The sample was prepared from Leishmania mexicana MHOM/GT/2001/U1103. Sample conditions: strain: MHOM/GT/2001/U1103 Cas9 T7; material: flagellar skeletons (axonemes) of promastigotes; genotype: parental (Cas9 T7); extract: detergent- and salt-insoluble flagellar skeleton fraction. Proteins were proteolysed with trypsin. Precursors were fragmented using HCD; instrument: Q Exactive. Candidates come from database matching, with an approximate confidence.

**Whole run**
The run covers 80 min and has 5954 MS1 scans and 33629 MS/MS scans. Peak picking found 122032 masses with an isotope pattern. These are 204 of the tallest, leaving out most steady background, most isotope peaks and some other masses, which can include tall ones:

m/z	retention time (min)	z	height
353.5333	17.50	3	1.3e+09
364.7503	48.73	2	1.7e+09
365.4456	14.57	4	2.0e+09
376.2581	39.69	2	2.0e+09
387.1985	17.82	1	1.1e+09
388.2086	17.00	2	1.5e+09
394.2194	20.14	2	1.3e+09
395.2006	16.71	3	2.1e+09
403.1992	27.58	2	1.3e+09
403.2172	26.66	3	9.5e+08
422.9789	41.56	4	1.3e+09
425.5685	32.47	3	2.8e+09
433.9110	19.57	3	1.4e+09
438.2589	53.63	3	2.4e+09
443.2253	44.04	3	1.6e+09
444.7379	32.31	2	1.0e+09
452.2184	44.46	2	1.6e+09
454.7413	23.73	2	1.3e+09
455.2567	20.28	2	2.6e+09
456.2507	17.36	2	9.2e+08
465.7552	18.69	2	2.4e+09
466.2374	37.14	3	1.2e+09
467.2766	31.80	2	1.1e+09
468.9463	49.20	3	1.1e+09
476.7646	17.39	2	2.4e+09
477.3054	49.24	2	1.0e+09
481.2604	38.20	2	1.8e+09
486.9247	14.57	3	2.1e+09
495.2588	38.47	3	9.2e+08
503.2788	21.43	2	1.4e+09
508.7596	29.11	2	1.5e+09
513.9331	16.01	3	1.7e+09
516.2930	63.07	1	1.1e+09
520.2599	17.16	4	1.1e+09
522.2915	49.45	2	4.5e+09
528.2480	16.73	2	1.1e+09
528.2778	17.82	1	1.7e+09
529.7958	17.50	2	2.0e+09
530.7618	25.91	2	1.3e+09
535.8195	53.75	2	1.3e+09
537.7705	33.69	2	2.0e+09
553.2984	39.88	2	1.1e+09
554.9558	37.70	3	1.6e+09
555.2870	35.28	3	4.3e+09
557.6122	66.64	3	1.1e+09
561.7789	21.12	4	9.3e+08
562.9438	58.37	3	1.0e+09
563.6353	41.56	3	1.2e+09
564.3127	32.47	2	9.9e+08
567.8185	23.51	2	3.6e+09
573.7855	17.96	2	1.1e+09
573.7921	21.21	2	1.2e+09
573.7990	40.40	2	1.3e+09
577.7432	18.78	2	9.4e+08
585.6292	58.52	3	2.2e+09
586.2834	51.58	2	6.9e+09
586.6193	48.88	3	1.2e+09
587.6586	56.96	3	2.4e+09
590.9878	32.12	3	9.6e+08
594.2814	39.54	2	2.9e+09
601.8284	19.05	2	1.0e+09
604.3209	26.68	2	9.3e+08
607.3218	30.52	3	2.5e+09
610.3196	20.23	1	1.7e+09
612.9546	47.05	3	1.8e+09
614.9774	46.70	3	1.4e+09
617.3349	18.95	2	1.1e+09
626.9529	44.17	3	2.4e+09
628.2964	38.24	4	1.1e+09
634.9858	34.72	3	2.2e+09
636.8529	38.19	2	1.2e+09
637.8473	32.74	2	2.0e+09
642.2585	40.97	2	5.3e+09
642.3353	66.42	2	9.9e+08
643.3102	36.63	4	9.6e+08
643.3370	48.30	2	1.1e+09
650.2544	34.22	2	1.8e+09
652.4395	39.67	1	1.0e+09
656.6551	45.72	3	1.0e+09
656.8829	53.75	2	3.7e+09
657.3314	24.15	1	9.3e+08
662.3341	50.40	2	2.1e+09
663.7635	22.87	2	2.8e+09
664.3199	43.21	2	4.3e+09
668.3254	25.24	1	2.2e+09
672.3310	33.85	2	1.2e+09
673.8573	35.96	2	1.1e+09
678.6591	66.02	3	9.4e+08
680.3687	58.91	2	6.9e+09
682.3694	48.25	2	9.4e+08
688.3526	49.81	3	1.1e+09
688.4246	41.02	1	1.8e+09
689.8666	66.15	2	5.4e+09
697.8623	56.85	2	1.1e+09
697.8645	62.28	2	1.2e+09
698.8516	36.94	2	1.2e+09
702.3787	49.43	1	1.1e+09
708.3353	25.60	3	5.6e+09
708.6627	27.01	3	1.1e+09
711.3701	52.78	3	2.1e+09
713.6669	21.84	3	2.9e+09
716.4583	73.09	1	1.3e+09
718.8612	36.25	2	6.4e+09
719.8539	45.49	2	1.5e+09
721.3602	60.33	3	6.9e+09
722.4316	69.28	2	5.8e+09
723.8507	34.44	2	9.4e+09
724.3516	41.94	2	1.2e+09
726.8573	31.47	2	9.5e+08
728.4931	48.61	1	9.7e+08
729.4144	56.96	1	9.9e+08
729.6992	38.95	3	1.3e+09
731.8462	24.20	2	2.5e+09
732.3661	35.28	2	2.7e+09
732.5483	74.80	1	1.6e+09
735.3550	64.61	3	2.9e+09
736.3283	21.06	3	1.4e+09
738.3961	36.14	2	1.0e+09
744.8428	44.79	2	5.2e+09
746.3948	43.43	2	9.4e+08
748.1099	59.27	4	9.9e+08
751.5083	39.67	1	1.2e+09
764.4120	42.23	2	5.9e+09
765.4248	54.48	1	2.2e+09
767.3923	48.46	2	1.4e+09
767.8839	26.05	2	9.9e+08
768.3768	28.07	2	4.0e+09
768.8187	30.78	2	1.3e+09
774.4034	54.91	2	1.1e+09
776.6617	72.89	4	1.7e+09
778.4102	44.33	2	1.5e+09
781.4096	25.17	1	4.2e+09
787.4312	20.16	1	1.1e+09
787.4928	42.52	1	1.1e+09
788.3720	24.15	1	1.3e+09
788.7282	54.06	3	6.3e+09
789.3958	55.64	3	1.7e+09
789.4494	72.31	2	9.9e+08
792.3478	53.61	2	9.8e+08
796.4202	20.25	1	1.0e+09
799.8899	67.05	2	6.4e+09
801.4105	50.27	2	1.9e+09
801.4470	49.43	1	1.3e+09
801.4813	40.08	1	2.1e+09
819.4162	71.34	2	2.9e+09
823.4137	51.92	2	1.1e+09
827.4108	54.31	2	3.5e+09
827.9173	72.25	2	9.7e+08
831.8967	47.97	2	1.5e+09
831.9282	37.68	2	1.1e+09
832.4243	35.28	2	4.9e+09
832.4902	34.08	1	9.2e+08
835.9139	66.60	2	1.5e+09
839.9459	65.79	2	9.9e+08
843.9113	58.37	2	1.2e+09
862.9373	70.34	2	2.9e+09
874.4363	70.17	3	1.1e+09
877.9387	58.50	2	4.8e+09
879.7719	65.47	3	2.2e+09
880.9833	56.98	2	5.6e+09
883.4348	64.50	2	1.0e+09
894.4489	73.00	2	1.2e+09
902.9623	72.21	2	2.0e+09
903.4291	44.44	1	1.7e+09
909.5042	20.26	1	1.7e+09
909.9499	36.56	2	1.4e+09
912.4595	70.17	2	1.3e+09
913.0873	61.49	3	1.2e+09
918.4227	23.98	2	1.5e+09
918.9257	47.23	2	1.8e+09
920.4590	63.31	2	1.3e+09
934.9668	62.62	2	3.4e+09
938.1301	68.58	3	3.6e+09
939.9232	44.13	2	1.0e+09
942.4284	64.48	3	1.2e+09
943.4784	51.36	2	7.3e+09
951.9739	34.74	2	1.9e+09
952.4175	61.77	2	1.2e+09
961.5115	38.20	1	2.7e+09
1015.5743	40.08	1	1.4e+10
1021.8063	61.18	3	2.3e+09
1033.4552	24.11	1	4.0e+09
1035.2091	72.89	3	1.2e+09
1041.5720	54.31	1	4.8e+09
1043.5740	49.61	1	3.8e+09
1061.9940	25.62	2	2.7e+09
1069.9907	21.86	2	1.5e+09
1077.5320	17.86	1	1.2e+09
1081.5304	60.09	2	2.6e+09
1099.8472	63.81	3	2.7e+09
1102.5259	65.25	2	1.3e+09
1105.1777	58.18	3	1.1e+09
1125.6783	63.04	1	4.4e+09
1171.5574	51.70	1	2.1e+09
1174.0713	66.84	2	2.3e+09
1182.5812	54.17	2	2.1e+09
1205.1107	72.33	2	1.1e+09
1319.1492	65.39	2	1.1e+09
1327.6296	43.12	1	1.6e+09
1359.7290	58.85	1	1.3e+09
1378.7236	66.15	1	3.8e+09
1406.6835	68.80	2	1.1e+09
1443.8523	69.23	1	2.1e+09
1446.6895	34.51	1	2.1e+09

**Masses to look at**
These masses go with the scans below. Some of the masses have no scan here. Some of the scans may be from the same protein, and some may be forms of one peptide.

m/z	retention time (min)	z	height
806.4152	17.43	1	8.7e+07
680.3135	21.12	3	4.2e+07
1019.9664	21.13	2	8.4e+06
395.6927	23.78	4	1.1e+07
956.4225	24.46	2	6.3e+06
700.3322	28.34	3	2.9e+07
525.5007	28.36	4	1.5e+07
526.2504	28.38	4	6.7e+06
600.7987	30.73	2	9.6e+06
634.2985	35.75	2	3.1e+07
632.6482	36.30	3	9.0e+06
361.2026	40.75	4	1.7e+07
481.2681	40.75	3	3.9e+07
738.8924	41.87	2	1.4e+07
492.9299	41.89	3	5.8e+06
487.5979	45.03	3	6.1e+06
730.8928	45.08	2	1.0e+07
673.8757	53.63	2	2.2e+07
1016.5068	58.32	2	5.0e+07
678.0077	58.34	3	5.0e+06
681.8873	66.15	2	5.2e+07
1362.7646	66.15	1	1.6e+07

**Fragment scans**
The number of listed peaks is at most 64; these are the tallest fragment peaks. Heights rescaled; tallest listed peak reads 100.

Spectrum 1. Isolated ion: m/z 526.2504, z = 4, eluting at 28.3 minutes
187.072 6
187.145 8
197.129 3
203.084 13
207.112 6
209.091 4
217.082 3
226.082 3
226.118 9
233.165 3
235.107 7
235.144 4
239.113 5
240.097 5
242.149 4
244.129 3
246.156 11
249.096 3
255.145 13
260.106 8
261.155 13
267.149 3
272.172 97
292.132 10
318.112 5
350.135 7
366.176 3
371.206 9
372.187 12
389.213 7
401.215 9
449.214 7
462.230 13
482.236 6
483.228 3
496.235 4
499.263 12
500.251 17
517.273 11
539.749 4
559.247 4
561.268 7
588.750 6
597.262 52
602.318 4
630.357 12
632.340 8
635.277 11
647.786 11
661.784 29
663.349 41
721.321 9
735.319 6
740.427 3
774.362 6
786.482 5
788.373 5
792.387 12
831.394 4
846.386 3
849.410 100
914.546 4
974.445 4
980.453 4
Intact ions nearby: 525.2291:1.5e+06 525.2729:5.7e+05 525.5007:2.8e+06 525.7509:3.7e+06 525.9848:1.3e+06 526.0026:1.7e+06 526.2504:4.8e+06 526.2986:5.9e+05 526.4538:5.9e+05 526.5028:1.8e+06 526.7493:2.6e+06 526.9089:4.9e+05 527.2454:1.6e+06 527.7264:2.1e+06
Interpretation: RYEADRAESDEFLQQNK selected as M+3
Assignment confidence: very strong
Protein: Paraflagellar rod protein-like protein (LMXM_27_1850, E9AZ87)
What each peak is:
  244.13 y2-17
  261.16 y2
  371.21 y3-18
  372.19 y3-17
  389.21 y3
  449.21 b3
  496.24 b8^2
  499.26 y4-18
  500.25 y4-17
  517.27 y4
  539.75 b9^2
  588.75 b10-17^2
  597.26 b10^2
  630.36 y5
  635.28 b5
  661.78 b11^2
  735.32 b12^2

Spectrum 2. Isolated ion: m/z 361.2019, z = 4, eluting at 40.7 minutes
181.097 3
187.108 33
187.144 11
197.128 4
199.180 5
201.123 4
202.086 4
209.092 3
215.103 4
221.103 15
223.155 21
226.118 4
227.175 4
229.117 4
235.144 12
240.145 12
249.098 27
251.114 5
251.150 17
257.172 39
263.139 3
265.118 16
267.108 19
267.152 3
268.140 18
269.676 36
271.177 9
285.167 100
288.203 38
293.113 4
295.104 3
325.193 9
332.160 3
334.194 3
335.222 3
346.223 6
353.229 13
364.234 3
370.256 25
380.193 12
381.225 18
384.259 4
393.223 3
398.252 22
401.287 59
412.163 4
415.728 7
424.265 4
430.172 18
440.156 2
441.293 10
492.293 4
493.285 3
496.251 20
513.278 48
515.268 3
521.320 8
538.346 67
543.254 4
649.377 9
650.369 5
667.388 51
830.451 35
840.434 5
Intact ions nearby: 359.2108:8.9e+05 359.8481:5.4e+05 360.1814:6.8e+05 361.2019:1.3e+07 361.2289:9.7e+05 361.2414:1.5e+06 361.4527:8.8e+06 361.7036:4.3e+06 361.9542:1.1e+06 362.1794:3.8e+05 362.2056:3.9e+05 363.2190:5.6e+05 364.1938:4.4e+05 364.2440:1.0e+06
Interpretation: RQLDVYEHILR
Assignment confidence: very strong
Protein: Paraflagellar rod protein-like protein (LMXM_27_1850, E9AZ87)
What each peak is:
  187.11 internal DV-28
  199.18 internal IL-28
  201.12 internal LD-28
  215.10 internal DV
  223.16 internal HI-28
  227.18 internal IL
  229.12 internal LD
  235.14 internal VY-28
  249.10 internal EH-18
  251.15 internal HI
  257.17 a2
  263.14 internal VY
  265.12 internal YE-28
  267.11 internal EH
  268.14 b2-17
  269.68 y4^2
  271.18 y2-17
  285.17 b2
  288.20 y2
  293.11 internal YE
  325.19 y5-18^2
  334.19 y5^2
  364.23 internal HIL
  370.26 a3
  380.19 internal EHI
  381.23 b3-17
  384.26 y3-17
  398.25 b3
  401.29 y3
  412.16 internal YEH-18
  415.73 y6^2
  430.17 internal YEH
  496.25 b4-17
  513.28 b4
  521.32 y4-17
  538.35 y4
  543.25 internal YEHI
  649.38 y5-18
  667.39 y5
  830.45 y6

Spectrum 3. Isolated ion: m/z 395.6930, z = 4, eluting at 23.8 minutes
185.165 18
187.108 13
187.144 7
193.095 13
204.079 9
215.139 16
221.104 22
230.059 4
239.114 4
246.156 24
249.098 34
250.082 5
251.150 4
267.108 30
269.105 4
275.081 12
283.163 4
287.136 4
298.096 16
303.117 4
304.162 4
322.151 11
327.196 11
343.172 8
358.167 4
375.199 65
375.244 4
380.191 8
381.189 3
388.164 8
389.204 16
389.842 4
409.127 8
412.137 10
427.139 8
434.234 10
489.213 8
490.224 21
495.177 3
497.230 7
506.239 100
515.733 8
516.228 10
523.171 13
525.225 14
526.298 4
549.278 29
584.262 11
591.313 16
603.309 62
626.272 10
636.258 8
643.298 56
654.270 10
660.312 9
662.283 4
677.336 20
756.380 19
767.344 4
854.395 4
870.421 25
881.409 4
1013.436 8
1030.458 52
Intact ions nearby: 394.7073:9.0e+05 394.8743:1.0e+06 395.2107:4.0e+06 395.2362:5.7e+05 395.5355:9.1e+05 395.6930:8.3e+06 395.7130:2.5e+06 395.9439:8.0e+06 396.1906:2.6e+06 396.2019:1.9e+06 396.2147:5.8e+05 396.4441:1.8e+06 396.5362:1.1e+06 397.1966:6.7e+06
Interpretation: AVIEHC[+57.0215]NLHMAER
Assignment confidence: very strong
Protein: Paraflagellar rod protein-like protein (LMXM_27_1850, E9AZ87)
What each peak is:
  239.11 internal EH-28
  249.10 internal EH-18
  251.15 internal LH
  267.11 internal EH
  269.11 internal HM
  275.08 internal C[+57.0215]N
  287.14 y2-17
  298.10 internal HC[+57.0215]
  304.16 y2
  322.15 y5^2
  358.17 y3-17
  375.20 y3
  380.19 internal IEH
  388.16 internal C[+57.0215]NL
  389.84 y9^3
  409.13 internal EHC[+57.0215]-18
  412.14 internal HC[+57.0215]N
  427.14 internal EHC[+57.0215]
  489.21 y4-17
  506.24 y4
  515.73 y8^2
  525.23 internal HC[+57.0215]NL
  584.26 y9^2
  626.27 y5-17
  643.30 y5
  756.38 y6
  870.42 y7
  1013.44 y8-17
  1030.46 y8

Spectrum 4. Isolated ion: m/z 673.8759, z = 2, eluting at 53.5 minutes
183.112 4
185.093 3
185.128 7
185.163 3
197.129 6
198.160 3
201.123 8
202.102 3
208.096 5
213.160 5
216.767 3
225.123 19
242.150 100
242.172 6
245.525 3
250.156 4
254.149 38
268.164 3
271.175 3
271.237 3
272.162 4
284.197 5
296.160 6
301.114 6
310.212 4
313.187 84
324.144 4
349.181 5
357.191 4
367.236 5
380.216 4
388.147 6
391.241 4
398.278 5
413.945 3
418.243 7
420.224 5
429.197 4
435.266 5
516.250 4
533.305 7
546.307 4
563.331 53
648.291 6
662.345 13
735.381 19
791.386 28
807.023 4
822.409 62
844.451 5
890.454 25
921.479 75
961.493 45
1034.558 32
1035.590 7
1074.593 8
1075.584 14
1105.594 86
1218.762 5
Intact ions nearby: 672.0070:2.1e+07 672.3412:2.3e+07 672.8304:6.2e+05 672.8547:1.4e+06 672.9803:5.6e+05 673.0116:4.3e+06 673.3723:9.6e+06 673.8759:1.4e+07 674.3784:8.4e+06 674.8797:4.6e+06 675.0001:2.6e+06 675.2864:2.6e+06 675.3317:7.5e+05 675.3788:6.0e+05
Interpretation: LQAIVSGDQFLR
Assignment confidence: very strong
Protein: Paraflagellar rod protein-like protein (LMXM_27_1850, E9AZ87)
What each peak is:
  185.13 internal AI
  185.16 internal IV-28
  213.16 internal IV
  225.12 b2-17
  242.15 b2
  271.18 y2-17
  284.20 internal AIV
  296.16 b3-17
  301.11 internal GDQ
  313.19 b3
  388.15 internal SGDQ
  418.24 y3-17
  435.27 y3
  546.31 y4-17
  563.33 y4
  735.38 y6
  822.41 y7
  921.48 y8
  1034.56 y9
  1105.59 y10

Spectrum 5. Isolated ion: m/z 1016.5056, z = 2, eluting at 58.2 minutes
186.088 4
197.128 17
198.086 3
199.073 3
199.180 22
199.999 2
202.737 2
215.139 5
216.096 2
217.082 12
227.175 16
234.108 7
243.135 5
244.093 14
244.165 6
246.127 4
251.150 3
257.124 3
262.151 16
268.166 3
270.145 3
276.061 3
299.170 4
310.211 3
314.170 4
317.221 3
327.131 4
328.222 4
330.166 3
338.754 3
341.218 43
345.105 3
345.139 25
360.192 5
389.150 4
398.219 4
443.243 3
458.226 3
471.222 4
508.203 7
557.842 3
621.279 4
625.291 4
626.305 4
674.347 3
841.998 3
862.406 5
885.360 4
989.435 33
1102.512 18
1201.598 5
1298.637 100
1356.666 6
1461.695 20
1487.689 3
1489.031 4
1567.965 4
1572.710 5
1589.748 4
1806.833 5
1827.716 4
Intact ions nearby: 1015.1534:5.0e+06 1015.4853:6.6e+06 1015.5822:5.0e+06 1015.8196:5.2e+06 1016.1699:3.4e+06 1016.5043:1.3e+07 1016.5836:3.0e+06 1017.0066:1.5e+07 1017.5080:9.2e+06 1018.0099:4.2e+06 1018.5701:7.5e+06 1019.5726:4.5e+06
Interpretation: LITDQYPVISNYYAESR
Assignment confidence: very strong
Protein: Paraflagellar rod protein-like protein (LMXM_27_1850, E9AZ87)
What each peak is:
  197.13 internal PV
  199.18 a2
  215.14 internal IT
  216.10 internal DQ-28
  217.08 internal TD
  227.18 b2
  244.09 internal DQ
  262.15 y2
  310.21 b3-18
  327.13 internal YY
  328.22 b3
  330.17 internal ITD
  345.14 internal TDQ
  360.19 internal YPV
  443.24 b4
  458.23 internal ITDQ
  508.20 internal TDQY
  625.29 y5
  674.35 internal PVISNY
  885.36 y7-17
  989.44 y8
  1102.51 y9
  1298.64 y11
  1461.70 y12
  1572.71 y13-17
  1589.75 y13

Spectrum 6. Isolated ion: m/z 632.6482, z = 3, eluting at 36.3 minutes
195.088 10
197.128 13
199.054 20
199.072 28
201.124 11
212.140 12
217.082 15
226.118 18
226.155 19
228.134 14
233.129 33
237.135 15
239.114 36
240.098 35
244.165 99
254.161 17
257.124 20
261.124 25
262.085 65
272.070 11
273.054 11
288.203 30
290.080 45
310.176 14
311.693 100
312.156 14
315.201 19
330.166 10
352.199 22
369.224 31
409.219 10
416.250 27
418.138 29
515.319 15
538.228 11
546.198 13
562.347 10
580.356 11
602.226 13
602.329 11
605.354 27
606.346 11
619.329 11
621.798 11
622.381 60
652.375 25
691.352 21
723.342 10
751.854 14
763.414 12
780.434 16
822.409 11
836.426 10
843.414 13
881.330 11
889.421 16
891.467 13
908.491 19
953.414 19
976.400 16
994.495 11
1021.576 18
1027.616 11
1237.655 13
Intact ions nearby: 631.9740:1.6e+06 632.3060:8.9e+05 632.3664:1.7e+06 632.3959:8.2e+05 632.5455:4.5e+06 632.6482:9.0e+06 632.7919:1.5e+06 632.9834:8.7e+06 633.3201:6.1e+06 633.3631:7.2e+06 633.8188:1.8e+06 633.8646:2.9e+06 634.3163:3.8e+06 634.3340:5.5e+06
Interpretation: C[+57.0215]EQQLSELQQHVTAPK
Assignment confidence: very strong
Protein: Paraflagellar rod protein-like protein (LMXM_27_1850, E9AZ87)
What each peak is:
  226.16 y2-18
  244.17 y2
  262.09 a2
  272.07 b2-18
  290.08 b2
  312.16 internal LSE-18
  315.20 y3
  330.17 internal LSE
  409.22 internal HVTA
  416.25 y4
  418.14 b3
  515.32 y5
  546.20 b4
  619.33 y11^2
  652.38 y6
  763.41 y7-17
  780.43 y7
  891.47 y8-17
  908.49 y8
  1021.58 y9
  1237.66 y11

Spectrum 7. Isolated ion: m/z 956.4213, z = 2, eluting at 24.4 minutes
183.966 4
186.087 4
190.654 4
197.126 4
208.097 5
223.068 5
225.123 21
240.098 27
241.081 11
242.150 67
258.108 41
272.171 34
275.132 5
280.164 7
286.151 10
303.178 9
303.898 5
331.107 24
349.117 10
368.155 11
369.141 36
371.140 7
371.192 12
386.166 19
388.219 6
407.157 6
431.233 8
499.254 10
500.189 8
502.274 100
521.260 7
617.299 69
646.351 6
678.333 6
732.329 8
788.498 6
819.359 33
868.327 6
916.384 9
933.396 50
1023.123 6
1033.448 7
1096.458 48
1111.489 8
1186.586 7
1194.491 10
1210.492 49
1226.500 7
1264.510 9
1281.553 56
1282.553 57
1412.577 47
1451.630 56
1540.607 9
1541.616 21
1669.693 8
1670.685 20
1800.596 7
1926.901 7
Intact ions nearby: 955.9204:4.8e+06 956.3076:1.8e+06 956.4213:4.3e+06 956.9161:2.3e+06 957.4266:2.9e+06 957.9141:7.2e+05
Interpretation: IQEQMANYNSDDAQQR selected as M+1
Assignment confidence: very strong
Protein: Paraflagellar rod protein-like protein (LMXM_27_1850, E9AZ87)
What each peak is:
  186.09 internal AN
  225.12 b2-17
  240.10 internal QE-18
  242.15 b2
  258.11 internal QE
  286.15 y2-17
  303.18 y2
  368.16 internal QEQ-18
  371.19 b3
  386.17 internal QEQ
  431.23 y3
  499.25 b4
  502.27 y4
  617.30 y5
  732.33 y6
  819.36 y7
  916.38 y8-17
  933.40 y8
  1096.46 y9
  1210.49 y10
  1264.51 y11-17
  1281.55 y11
  1282.55 y11+i
  1412.58 y12
  1669.69 y14
  1670.69 y14+i

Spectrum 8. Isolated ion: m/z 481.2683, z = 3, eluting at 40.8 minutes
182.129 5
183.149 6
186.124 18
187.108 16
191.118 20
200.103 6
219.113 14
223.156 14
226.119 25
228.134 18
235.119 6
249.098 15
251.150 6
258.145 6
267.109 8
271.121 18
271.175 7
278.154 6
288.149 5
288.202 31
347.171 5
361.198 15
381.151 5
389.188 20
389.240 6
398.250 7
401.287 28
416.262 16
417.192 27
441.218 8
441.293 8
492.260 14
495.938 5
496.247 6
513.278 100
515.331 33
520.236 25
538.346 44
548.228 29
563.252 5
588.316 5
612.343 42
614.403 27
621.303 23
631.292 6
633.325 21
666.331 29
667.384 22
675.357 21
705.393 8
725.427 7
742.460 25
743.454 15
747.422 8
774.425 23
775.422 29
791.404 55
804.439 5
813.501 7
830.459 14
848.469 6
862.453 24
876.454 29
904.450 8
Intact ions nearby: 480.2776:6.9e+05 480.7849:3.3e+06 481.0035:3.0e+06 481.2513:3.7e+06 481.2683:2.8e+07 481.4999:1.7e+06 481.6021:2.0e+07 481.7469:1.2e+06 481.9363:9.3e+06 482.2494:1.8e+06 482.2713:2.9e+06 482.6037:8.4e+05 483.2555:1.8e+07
Same neutral mass as scan 2, in a different charge state and at about the same time. The peaks in common include that scan's b3, b4, y2, y3, y4, y5 and y6.
Interpretation: RQLDVYEHILR
Assignment confidence: very strong
Protein: Paraflagellar rod protein-like protein (LMXM_27_1850, E9AZ87)
What each peak is:
  191.12 b3-17^2
  271.18 y2-17
  288.20 y2
  398.25 b3
  401.29 y3
  496.25 b4-17
  513.28 b4
  538.35 y4
  612.34 b5
  667.38 y5
  830.46 y6
  876.45 a7
  904.45 b7

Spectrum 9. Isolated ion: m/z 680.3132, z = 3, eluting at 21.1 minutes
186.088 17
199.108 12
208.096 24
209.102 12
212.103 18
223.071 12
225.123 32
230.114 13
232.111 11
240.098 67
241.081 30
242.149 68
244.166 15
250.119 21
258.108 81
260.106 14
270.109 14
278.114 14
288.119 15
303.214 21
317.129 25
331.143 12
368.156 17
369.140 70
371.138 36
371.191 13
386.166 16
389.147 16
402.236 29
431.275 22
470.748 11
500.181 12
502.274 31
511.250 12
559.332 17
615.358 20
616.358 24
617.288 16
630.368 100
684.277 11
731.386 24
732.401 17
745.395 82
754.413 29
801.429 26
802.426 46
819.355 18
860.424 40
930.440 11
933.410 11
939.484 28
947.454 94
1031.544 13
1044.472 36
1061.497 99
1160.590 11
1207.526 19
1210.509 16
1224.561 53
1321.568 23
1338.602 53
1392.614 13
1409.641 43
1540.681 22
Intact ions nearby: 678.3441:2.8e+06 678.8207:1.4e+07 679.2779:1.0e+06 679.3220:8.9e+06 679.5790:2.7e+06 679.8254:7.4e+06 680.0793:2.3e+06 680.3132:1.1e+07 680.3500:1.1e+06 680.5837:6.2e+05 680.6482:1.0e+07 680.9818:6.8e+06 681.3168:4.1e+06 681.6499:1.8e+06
Interpretation: IQEQMANYNSDDAQQRK
Assignment confidence: very strong
Protein: Paraflagellar rod protein-like protein (LMXM_27_1850, E9AZ87)
What each peak is:
  186.09 internal AN
  225.12 b2-17
  230.11 internal QE-28
  232.11 internal QM-28
  240.10 internal QE-18
  242.15 b2
  250.12 internal NY-28
  258.11 internal QE
  260.11 internal QM
  278.11 internal NY
  303.21 y2
  317.13 internal MAN
  331.14 internal QMA
  368.16 internal QEQ-18
  371.14 internal EQM-18
  371.19 b3
  386.17 internal QEQ
  389.15 internal EQM
  431.28 y3
  559.33 y4
  630.37 y5
  745.40 y6
  860.42 y7
  947.45 y8
  1044.47 y9-17
  1061.50 y9
  1207.53 y10-17
  1224.56 y10
  1321.57 y11-17
  1338.60 y11
  1392.61 y12-17
  1409.64 y12
  1540.68 y13

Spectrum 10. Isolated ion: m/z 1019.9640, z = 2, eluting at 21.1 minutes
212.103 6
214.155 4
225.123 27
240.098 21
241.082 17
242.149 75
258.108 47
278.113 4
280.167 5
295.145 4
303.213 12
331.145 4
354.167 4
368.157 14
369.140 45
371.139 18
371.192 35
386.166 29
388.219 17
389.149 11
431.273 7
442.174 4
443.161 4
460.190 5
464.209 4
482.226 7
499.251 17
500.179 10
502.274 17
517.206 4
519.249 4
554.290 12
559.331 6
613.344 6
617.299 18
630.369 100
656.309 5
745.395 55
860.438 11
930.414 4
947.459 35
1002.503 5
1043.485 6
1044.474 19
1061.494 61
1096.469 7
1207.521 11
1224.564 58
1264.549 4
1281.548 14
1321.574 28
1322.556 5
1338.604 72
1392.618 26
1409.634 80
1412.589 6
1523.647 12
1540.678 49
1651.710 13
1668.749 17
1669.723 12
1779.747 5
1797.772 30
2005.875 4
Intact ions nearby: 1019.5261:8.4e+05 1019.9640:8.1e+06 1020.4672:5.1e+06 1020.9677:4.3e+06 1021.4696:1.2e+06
The same neutral mass as scan 9, in a different charge state and at about the same time. Shared peaks include scan 9's y5, y6, y8, y9, y10, y11, y12 and y13.
Interpretation: IQEQMANYNSDDAQQRK
Assignment confidence: very strong
Protein: Paraflagellar rod protein-like protein (LMXM_27_1850, E9AZ87)
What each peak is:
  214.16 a2
  225.12 b2-17
  240.10 internal QE-18
  242.15 b2
  258.11 internal QE
  278.11 internal NY
  303.21 y2
  331.15 internal QMA
  354.17 b3-17
  368.16 internal QEQ-18
  371.14 internal EQM-18
  371.19 b3
  386.17 internal QEQ
  389.15 internal EQM
  431.27 y3
  460.19 internal EQMA
  482.23 b4-17
  499.25 b4
  517.21 internal QEQM
  559.33 y4
  613.34 y5-17
  630.37 y5
  745.40 y6
  930.41 y8-17
  947.46 y8
  1043.49 y9-18
  1044.47 y9-17
  1061.49 y9
  1207.52 y10-17
  1224.56 y10
  1321.57 y11-17
  1338.60 y11
  1392.62 y12-17
  1409.63 y12
  1523.65 y13-17
  1540.68 y13
  1651.71 y14-17
  1668.75 y14
  1779.75 y15-18
  1797.77 y15

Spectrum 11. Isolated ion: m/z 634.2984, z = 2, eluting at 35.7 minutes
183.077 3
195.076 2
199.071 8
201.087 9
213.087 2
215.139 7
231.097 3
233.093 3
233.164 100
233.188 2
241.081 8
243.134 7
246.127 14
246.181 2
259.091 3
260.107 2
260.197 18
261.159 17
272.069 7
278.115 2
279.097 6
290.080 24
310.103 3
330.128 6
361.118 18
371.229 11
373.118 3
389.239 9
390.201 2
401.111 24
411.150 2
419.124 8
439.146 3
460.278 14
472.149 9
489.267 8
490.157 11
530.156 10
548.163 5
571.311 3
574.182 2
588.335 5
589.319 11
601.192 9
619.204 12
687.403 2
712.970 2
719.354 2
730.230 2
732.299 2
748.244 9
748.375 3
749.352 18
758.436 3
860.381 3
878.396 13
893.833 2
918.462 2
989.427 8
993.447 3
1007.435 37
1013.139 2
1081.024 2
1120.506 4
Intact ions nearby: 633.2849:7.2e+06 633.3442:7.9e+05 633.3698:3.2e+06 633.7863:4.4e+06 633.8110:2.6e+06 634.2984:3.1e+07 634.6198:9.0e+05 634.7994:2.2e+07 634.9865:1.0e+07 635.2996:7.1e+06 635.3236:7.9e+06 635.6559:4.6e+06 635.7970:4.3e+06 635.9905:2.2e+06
Interpretation: FIEEC[+57.0215]EAELK
Assignment confidence: very strong
Protein: Paraflagellar rod protein-like protein (LMXM_27_1850, E9AZ87)
What each peak is:
  183.08 internal EA-18
  201.09 internal EA
  215.14 internal IE-28
  231.10 internal EE-28
  233.16 a2
  241.08 internal EE-18
  243.13 internal IE
  259.09 internal EE
  260.20 y2
  261.16 b2
  272.07 internal EC[+57.0215]-18
  290.08 internal EC[+57.0215]
  330.13 internal EAE
  361.12 internal C[+57.0215]EA
  371.23 y3-18
  389.24 y3
  390.20 b3
  401.11 internal EEC[+57.0215]-18
  419.12 internal EEC[+57.0215]
  460.28 y4
  490.16 internal EC[+57.0215]EA
  548.16 internal EEC[+57.0215]E
  571.31 y5-18
  589.32 y5
  749.35 y6
  860.38 y7-18
  878.40 y7
  989.43 y8-18
  1007.44 y8
  1120.51 y9

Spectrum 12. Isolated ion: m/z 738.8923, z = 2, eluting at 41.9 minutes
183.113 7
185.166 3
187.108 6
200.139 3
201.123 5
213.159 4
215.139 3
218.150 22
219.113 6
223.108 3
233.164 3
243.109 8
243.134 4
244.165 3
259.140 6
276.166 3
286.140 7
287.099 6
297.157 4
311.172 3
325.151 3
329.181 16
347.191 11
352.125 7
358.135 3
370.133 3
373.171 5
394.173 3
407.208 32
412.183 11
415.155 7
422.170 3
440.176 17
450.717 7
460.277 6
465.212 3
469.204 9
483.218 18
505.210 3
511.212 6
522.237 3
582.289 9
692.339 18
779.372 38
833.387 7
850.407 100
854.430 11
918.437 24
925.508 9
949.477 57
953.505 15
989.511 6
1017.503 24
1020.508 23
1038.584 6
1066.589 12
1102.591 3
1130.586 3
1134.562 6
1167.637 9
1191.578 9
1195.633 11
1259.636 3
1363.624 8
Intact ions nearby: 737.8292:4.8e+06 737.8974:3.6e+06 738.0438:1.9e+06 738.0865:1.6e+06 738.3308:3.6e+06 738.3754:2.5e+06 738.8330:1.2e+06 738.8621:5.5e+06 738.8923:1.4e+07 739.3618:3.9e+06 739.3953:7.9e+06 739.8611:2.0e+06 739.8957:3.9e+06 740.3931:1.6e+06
Interpretation: M[+15.9949]VDRDITAVIEAK
Assignment confidence: strong
Protein: Paraflagellar rod protein-like protein (LMXM_27_1850, E9AZ87)
What each peak is:
  183.11 b2-64
  200.14 y2-18
  201.12 y2-17
  218.15 y2
  219.11 a2
  329.18 y3-18
  347.19 y3
  450.72 b8-18^2
  460.28 y4
  918.44 b8
  953.51 b9-64
  989.51 a9
  1017.50 b9
  1066.59 b10-64
  1102.59 a10
  1130.59 b10
  1195.63 b11-64
  1259.64 b11

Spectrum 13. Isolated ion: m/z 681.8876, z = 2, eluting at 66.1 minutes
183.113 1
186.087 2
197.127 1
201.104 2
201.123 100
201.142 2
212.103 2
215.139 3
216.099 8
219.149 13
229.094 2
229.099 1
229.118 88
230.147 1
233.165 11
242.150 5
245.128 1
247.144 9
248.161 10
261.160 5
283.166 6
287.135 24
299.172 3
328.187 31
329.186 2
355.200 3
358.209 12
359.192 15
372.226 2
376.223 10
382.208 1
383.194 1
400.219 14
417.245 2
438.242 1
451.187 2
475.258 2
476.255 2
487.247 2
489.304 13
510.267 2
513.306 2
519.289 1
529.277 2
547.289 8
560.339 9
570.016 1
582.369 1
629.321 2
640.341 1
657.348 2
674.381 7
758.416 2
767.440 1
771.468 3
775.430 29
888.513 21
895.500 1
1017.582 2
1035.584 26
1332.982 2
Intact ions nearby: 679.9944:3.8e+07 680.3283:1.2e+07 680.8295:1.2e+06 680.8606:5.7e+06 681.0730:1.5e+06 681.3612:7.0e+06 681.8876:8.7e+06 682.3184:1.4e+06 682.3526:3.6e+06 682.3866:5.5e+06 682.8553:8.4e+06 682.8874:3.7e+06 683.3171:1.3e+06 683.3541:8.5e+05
Interpretation: DLVFITNALQTK
Assignment confidence: very strong
Protein: Paraflagellar rod protein-like protein (LMXM_27_1850, E9AZ87)
What each peak is:
  186.09 internal NA
  197.13 internal IT-18
  201.12 a2
  215.14 internal IT
  216.10 internal TN
  219.15 internal VF-28
  229.12 b2
  230.15 y2-18
  233.17 internal FI-28
  242.15 internal LQ
  247.14 internal VF
  248.16 y2
  261.16 internal FI
  287.14 internal TNA
  299.17 internal NAL
  328.19 b3
  329.19 y6-17^2
  358.21 y3-18
  359.19 y3-17
  376.22 y3
  400.22 internal ITNA
  475.26 b4
  489.30 y4
  560.34 y5
  657.35 y6-17
  674.38 y6
  775.43 y7
  888.51 y8
  1017.58 y9-18
  1035.58 y9

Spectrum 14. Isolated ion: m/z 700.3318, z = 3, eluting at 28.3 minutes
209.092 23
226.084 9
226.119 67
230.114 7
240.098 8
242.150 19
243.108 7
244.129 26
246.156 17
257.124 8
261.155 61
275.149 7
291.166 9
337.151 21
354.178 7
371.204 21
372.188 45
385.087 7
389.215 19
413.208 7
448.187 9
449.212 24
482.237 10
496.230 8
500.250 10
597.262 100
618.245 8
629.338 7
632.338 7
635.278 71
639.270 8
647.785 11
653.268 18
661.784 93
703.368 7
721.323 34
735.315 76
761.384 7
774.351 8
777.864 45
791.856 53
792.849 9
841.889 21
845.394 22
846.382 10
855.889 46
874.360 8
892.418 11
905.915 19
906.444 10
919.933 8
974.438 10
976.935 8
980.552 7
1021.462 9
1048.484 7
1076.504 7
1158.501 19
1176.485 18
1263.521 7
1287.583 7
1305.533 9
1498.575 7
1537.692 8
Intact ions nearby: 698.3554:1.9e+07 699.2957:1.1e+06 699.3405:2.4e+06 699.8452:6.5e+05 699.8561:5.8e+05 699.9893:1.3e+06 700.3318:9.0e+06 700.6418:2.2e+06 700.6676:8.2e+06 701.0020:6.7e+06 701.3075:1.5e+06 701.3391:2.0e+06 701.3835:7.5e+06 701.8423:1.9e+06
Interpretation: RYEADRAESDEFLQQNK
Assignment confidence: very strong
Protein: Paraflagellar rod protein-like protein (LMXM_27_1850, E9AZ87)
What each peak is:
  242.15 internal LQ
  243.11 internal QN
  244.13 y2-17
  257.12 internal QQ
  261.16 y2
  371.20 y3-18
  372.19 y3-17
  389.22 y3
  449.21 b3
  496.23 b8^2
  500.25 y4-17
  597.26 b10^2
  618.25 b5-17
  635.28 b5
  653.27 b11-17^2
  661.78 b11^2
  735.32 b12^2
  774.35 b6-17
  791.86 b13^2
  845.39 b7-17
  855.89 b14^2
  919.93 b15^2
  974.44 b8-17
  976.94 b16^2
  1176.49 b10-17
  1305.53 b11-17

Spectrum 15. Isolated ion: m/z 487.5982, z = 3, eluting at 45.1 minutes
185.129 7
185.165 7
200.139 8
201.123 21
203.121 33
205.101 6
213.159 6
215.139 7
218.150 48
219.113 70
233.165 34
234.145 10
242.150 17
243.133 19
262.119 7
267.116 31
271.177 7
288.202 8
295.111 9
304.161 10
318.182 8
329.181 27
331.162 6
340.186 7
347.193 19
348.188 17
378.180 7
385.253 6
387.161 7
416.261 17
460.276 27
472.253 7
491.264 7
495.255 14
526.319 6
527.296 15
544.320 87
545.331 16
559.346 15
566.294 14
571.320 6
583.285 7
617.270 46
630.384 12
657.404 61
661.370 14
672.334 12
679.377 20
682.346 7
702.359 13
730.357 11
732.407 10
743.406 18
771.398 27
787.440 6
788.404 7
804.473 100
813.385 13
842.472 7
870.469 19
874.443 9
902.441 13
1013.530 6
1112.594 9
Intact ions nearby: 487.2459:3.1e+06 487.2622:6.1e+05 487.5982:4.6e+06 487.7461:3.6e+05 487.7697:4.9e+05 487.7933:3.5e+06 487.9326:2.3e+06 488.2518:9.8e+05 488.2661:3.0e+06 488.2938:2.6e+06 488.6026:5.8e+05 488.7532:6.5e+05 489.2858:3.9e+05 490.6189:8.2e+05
Relative to scan 12, the neutral mass is about 16.00 Da lighter. Shared peaks include scan 12's y2, y3 and y4. Shifted by that mass: scan 12's b8 to 902.44.
Interpretation: MVDRDITAVIEAK
Assignment confidence: very strong
Protein: Paraflagellar rod protein-like protein (LMXM_27_1850, E9AZ87)
What each peak is:
  200.14 y2-18
  201.12 y2-17
  203.12 a2
  218.15 y2
  329.18 y3-18
  347.19 y3
  387.16 internal DRD
  460.28 y4
  559.35 y5
  617.27 b5
  630.38 y6
  702.36 a6
  730.36 b6
  874.44 a8
  902.44 b8

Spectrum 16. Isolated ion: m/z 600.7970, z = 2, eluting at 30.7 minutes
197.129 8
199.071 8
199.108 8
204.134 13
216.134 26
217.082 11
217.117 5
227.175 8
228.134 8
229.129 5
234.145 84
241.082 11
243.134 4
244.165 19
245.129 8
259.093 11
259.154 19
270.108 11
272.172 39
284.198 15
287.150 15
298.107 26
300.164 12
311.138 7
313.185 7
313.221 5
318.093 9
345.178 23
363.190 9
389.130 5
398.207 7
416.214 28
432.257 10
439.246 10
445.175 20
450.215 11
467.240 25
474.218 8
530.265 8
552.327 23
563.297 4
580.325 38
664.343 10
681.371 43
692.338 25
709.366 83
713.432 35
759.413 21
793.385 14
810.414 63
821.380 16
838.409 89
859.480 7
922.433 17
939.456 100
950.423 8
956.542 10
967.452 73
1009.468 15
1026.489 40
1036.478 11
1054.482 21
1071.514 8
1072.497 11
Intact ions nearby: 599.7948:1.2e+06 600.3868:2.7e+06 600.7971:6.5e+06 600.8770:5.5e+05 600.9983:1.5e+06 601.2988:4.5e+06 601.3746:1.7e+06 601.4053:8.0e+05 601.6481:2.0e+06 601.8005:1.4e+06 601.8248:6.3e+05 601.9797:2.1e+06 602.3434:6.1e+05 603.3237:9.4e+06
Interpretation: RFYLEEESK
Assignment confidence: very strong
Protein: Paraflagellar rod protein-like protein (LMXM_27_1850, E9AZ87)
What each peak is:
  199.07 internal ES-18
  216.13 y2-18
  217.08 internal ES
  217.12 y2-17
  234.15 y2
  241.08 internal EE-18
  243.13 internal LE
  259.09 internal EE
  287.15 b2-17
  311.14 y5^2
  345.18 y3-18
  363.19 y3
  439.25 a3
  450.22 b3-17
  467.24 b3
  474.22 y4-18
  552.33 a4
  563.30 b4-17
  580.33 b4
  681.37 a5
  692.34 b5-17
  709.37 b5
  810.41 a6
  821.38 b6-17
  838.41 b6
  939.46 a7
  950.42 b7-17
  967.45 b7
  1026.49 a8
  1036.48 b8-18
  1054.48 b8

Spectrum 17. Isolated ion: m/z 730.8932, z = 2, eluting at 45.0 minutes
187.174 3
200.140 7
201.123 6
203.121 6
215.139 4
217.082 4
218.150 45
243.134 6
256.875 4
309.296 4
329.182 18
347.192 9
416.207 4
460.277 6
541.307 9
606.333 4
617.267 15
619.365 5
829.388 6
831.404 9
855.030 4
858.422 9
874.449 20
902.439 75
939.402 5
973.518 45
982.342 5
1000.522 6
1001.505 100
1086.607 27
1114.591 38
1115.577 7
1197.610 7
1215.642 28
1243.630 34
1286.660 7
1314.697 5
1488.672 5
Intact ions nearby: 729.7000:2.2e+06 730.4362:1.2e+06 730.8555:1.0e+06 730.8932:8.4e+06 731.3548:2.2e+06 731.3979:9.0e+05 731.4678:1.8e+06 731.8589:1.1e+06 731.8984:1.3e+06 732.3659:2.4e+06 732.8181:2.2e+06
The same neutral mass as scan 15, at another charge and at about the same time. Shared peaks include that scan's b5, b8, y2, y3 and y4.
Interpretation: MVDRDITAVIEAK
Assignment confidence: very strong
Protein: Paraflagellar rod protein-like protein (LMXM_27_1850, E9AZ87)
What each peak is:
  200.14 y2-18
  201.12 y2-17
  203.12 a2
  215.14 internal IT
  218.15 y2
  243.13 internal IE
  329.18 y3-18
  347.19 y3
  416.21 b7^2
  460.28 y4
  617.27 b5
  831.40 b7
  874.45 a8
  902.44 b8
  973.52 a9
  1001.51 b9
  1114.59 b10
  1215.64 a11
  1243.63 b11

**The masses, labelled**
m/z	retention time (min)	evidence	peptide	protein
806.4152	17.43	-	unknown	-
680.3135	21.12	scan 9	IQEQMANYNSDDAQQRK	Paraflagellar rod protein-like protein (E9AZ87)
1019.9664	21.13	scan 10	IQEQMANYNSDDAQQRK	Paraflagellar rod protein-like protein (E9AZ87)
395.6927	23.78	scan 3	AVIEHC[+57.0215]NLHMAER	Paraflagellar rod protein-like protein (E9AZ87)
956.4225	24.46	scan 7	IQEQMANYNSDDAQQR selected as M+1	Paraflagellar rod protein-like protein (E9AZ87)
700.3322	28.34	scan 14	RYEADRAESDEFLQQNK	Paraflagellar rod protein-like protein (E9AZ87)
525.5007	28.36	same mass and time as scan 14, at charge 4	RYEADRAESDEFLQQNK	Paraflagellar rod protein-like protein (E9AZ87)
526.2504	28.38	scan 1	RYEADRAESDEFLQQNK selected as M+3	Paraflagellar rod protein-like protein (E9AZ87)
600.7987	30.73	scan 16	RFYLEEESK	Paraflagellar rod protein-like protein (E9AZ87)
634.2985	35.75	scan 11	FIEEC[+57.0215]EAELK	Paraflagellar rod protein-like protein (E9AZ87)
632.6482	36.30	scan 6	C[+57.0215]EQQLSELQQHVTAPK	Paraflagellar rod protein-like protein (E9AZ87)
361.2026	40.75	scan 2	RQLDVYEHILR	Paraflagellar rod protein-like protein (E9AZ87)
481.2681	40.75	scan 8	RQLDVYEHILR	Paraflagellar rod protein-like protein (E9AZ87)
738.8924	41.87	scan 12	M[+15.9949]VDRDITAVIEAK	Paraflagellar rod protein-like protein (E9AZ87)
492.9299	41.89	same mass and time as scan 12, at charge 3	M[+15.9949]VDRDITAVIEAK	Paraflagellar rod protein-like protein (E9AZ87)
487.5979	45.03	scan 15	MVDRDITAVIEAK	Paraflagellar rod protein-like protein (E9AZ87)
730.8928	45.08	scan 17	MVDRDITAVIEAK	Paraflagellar rod protein-like protein (E9AZ87)
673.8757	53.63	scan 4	LQAIVSGDQFLR	Paraflagellar rod protein-like protein (E9AZ87)
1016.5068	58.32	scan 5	LITDQYPVISNYYAESR	Paraflagellar rod protein-like protein (E9AZ87)
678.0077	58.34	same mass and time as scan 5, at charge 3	LITDQYPVISNYYAESR	Paraflagellar rod protein-like protein (E9AZ87)
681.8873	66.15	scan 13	DLVFITNALQTK	Paraflagellar rod protein-like protein (E9AZ87)
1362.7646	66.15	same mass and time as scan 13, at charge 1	DLVFITNALQTK	Paraflagellar rod protein-like protein (E9AZ87)

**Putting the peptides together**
- Scans 1, 2, 3, 4, 5, 6, 7, 8, 9, 10, 11, 12, 13, 14, 15, 16 and 17: 12 peptides of Paraflagellar rod protein-like protein (LMXM_27_1850, E9AZ87). These scans cover residues 13-33, 53-68, 76-88, 131-140, 148-159, 212-239, 252-264 and 278-311 of its 780 residues.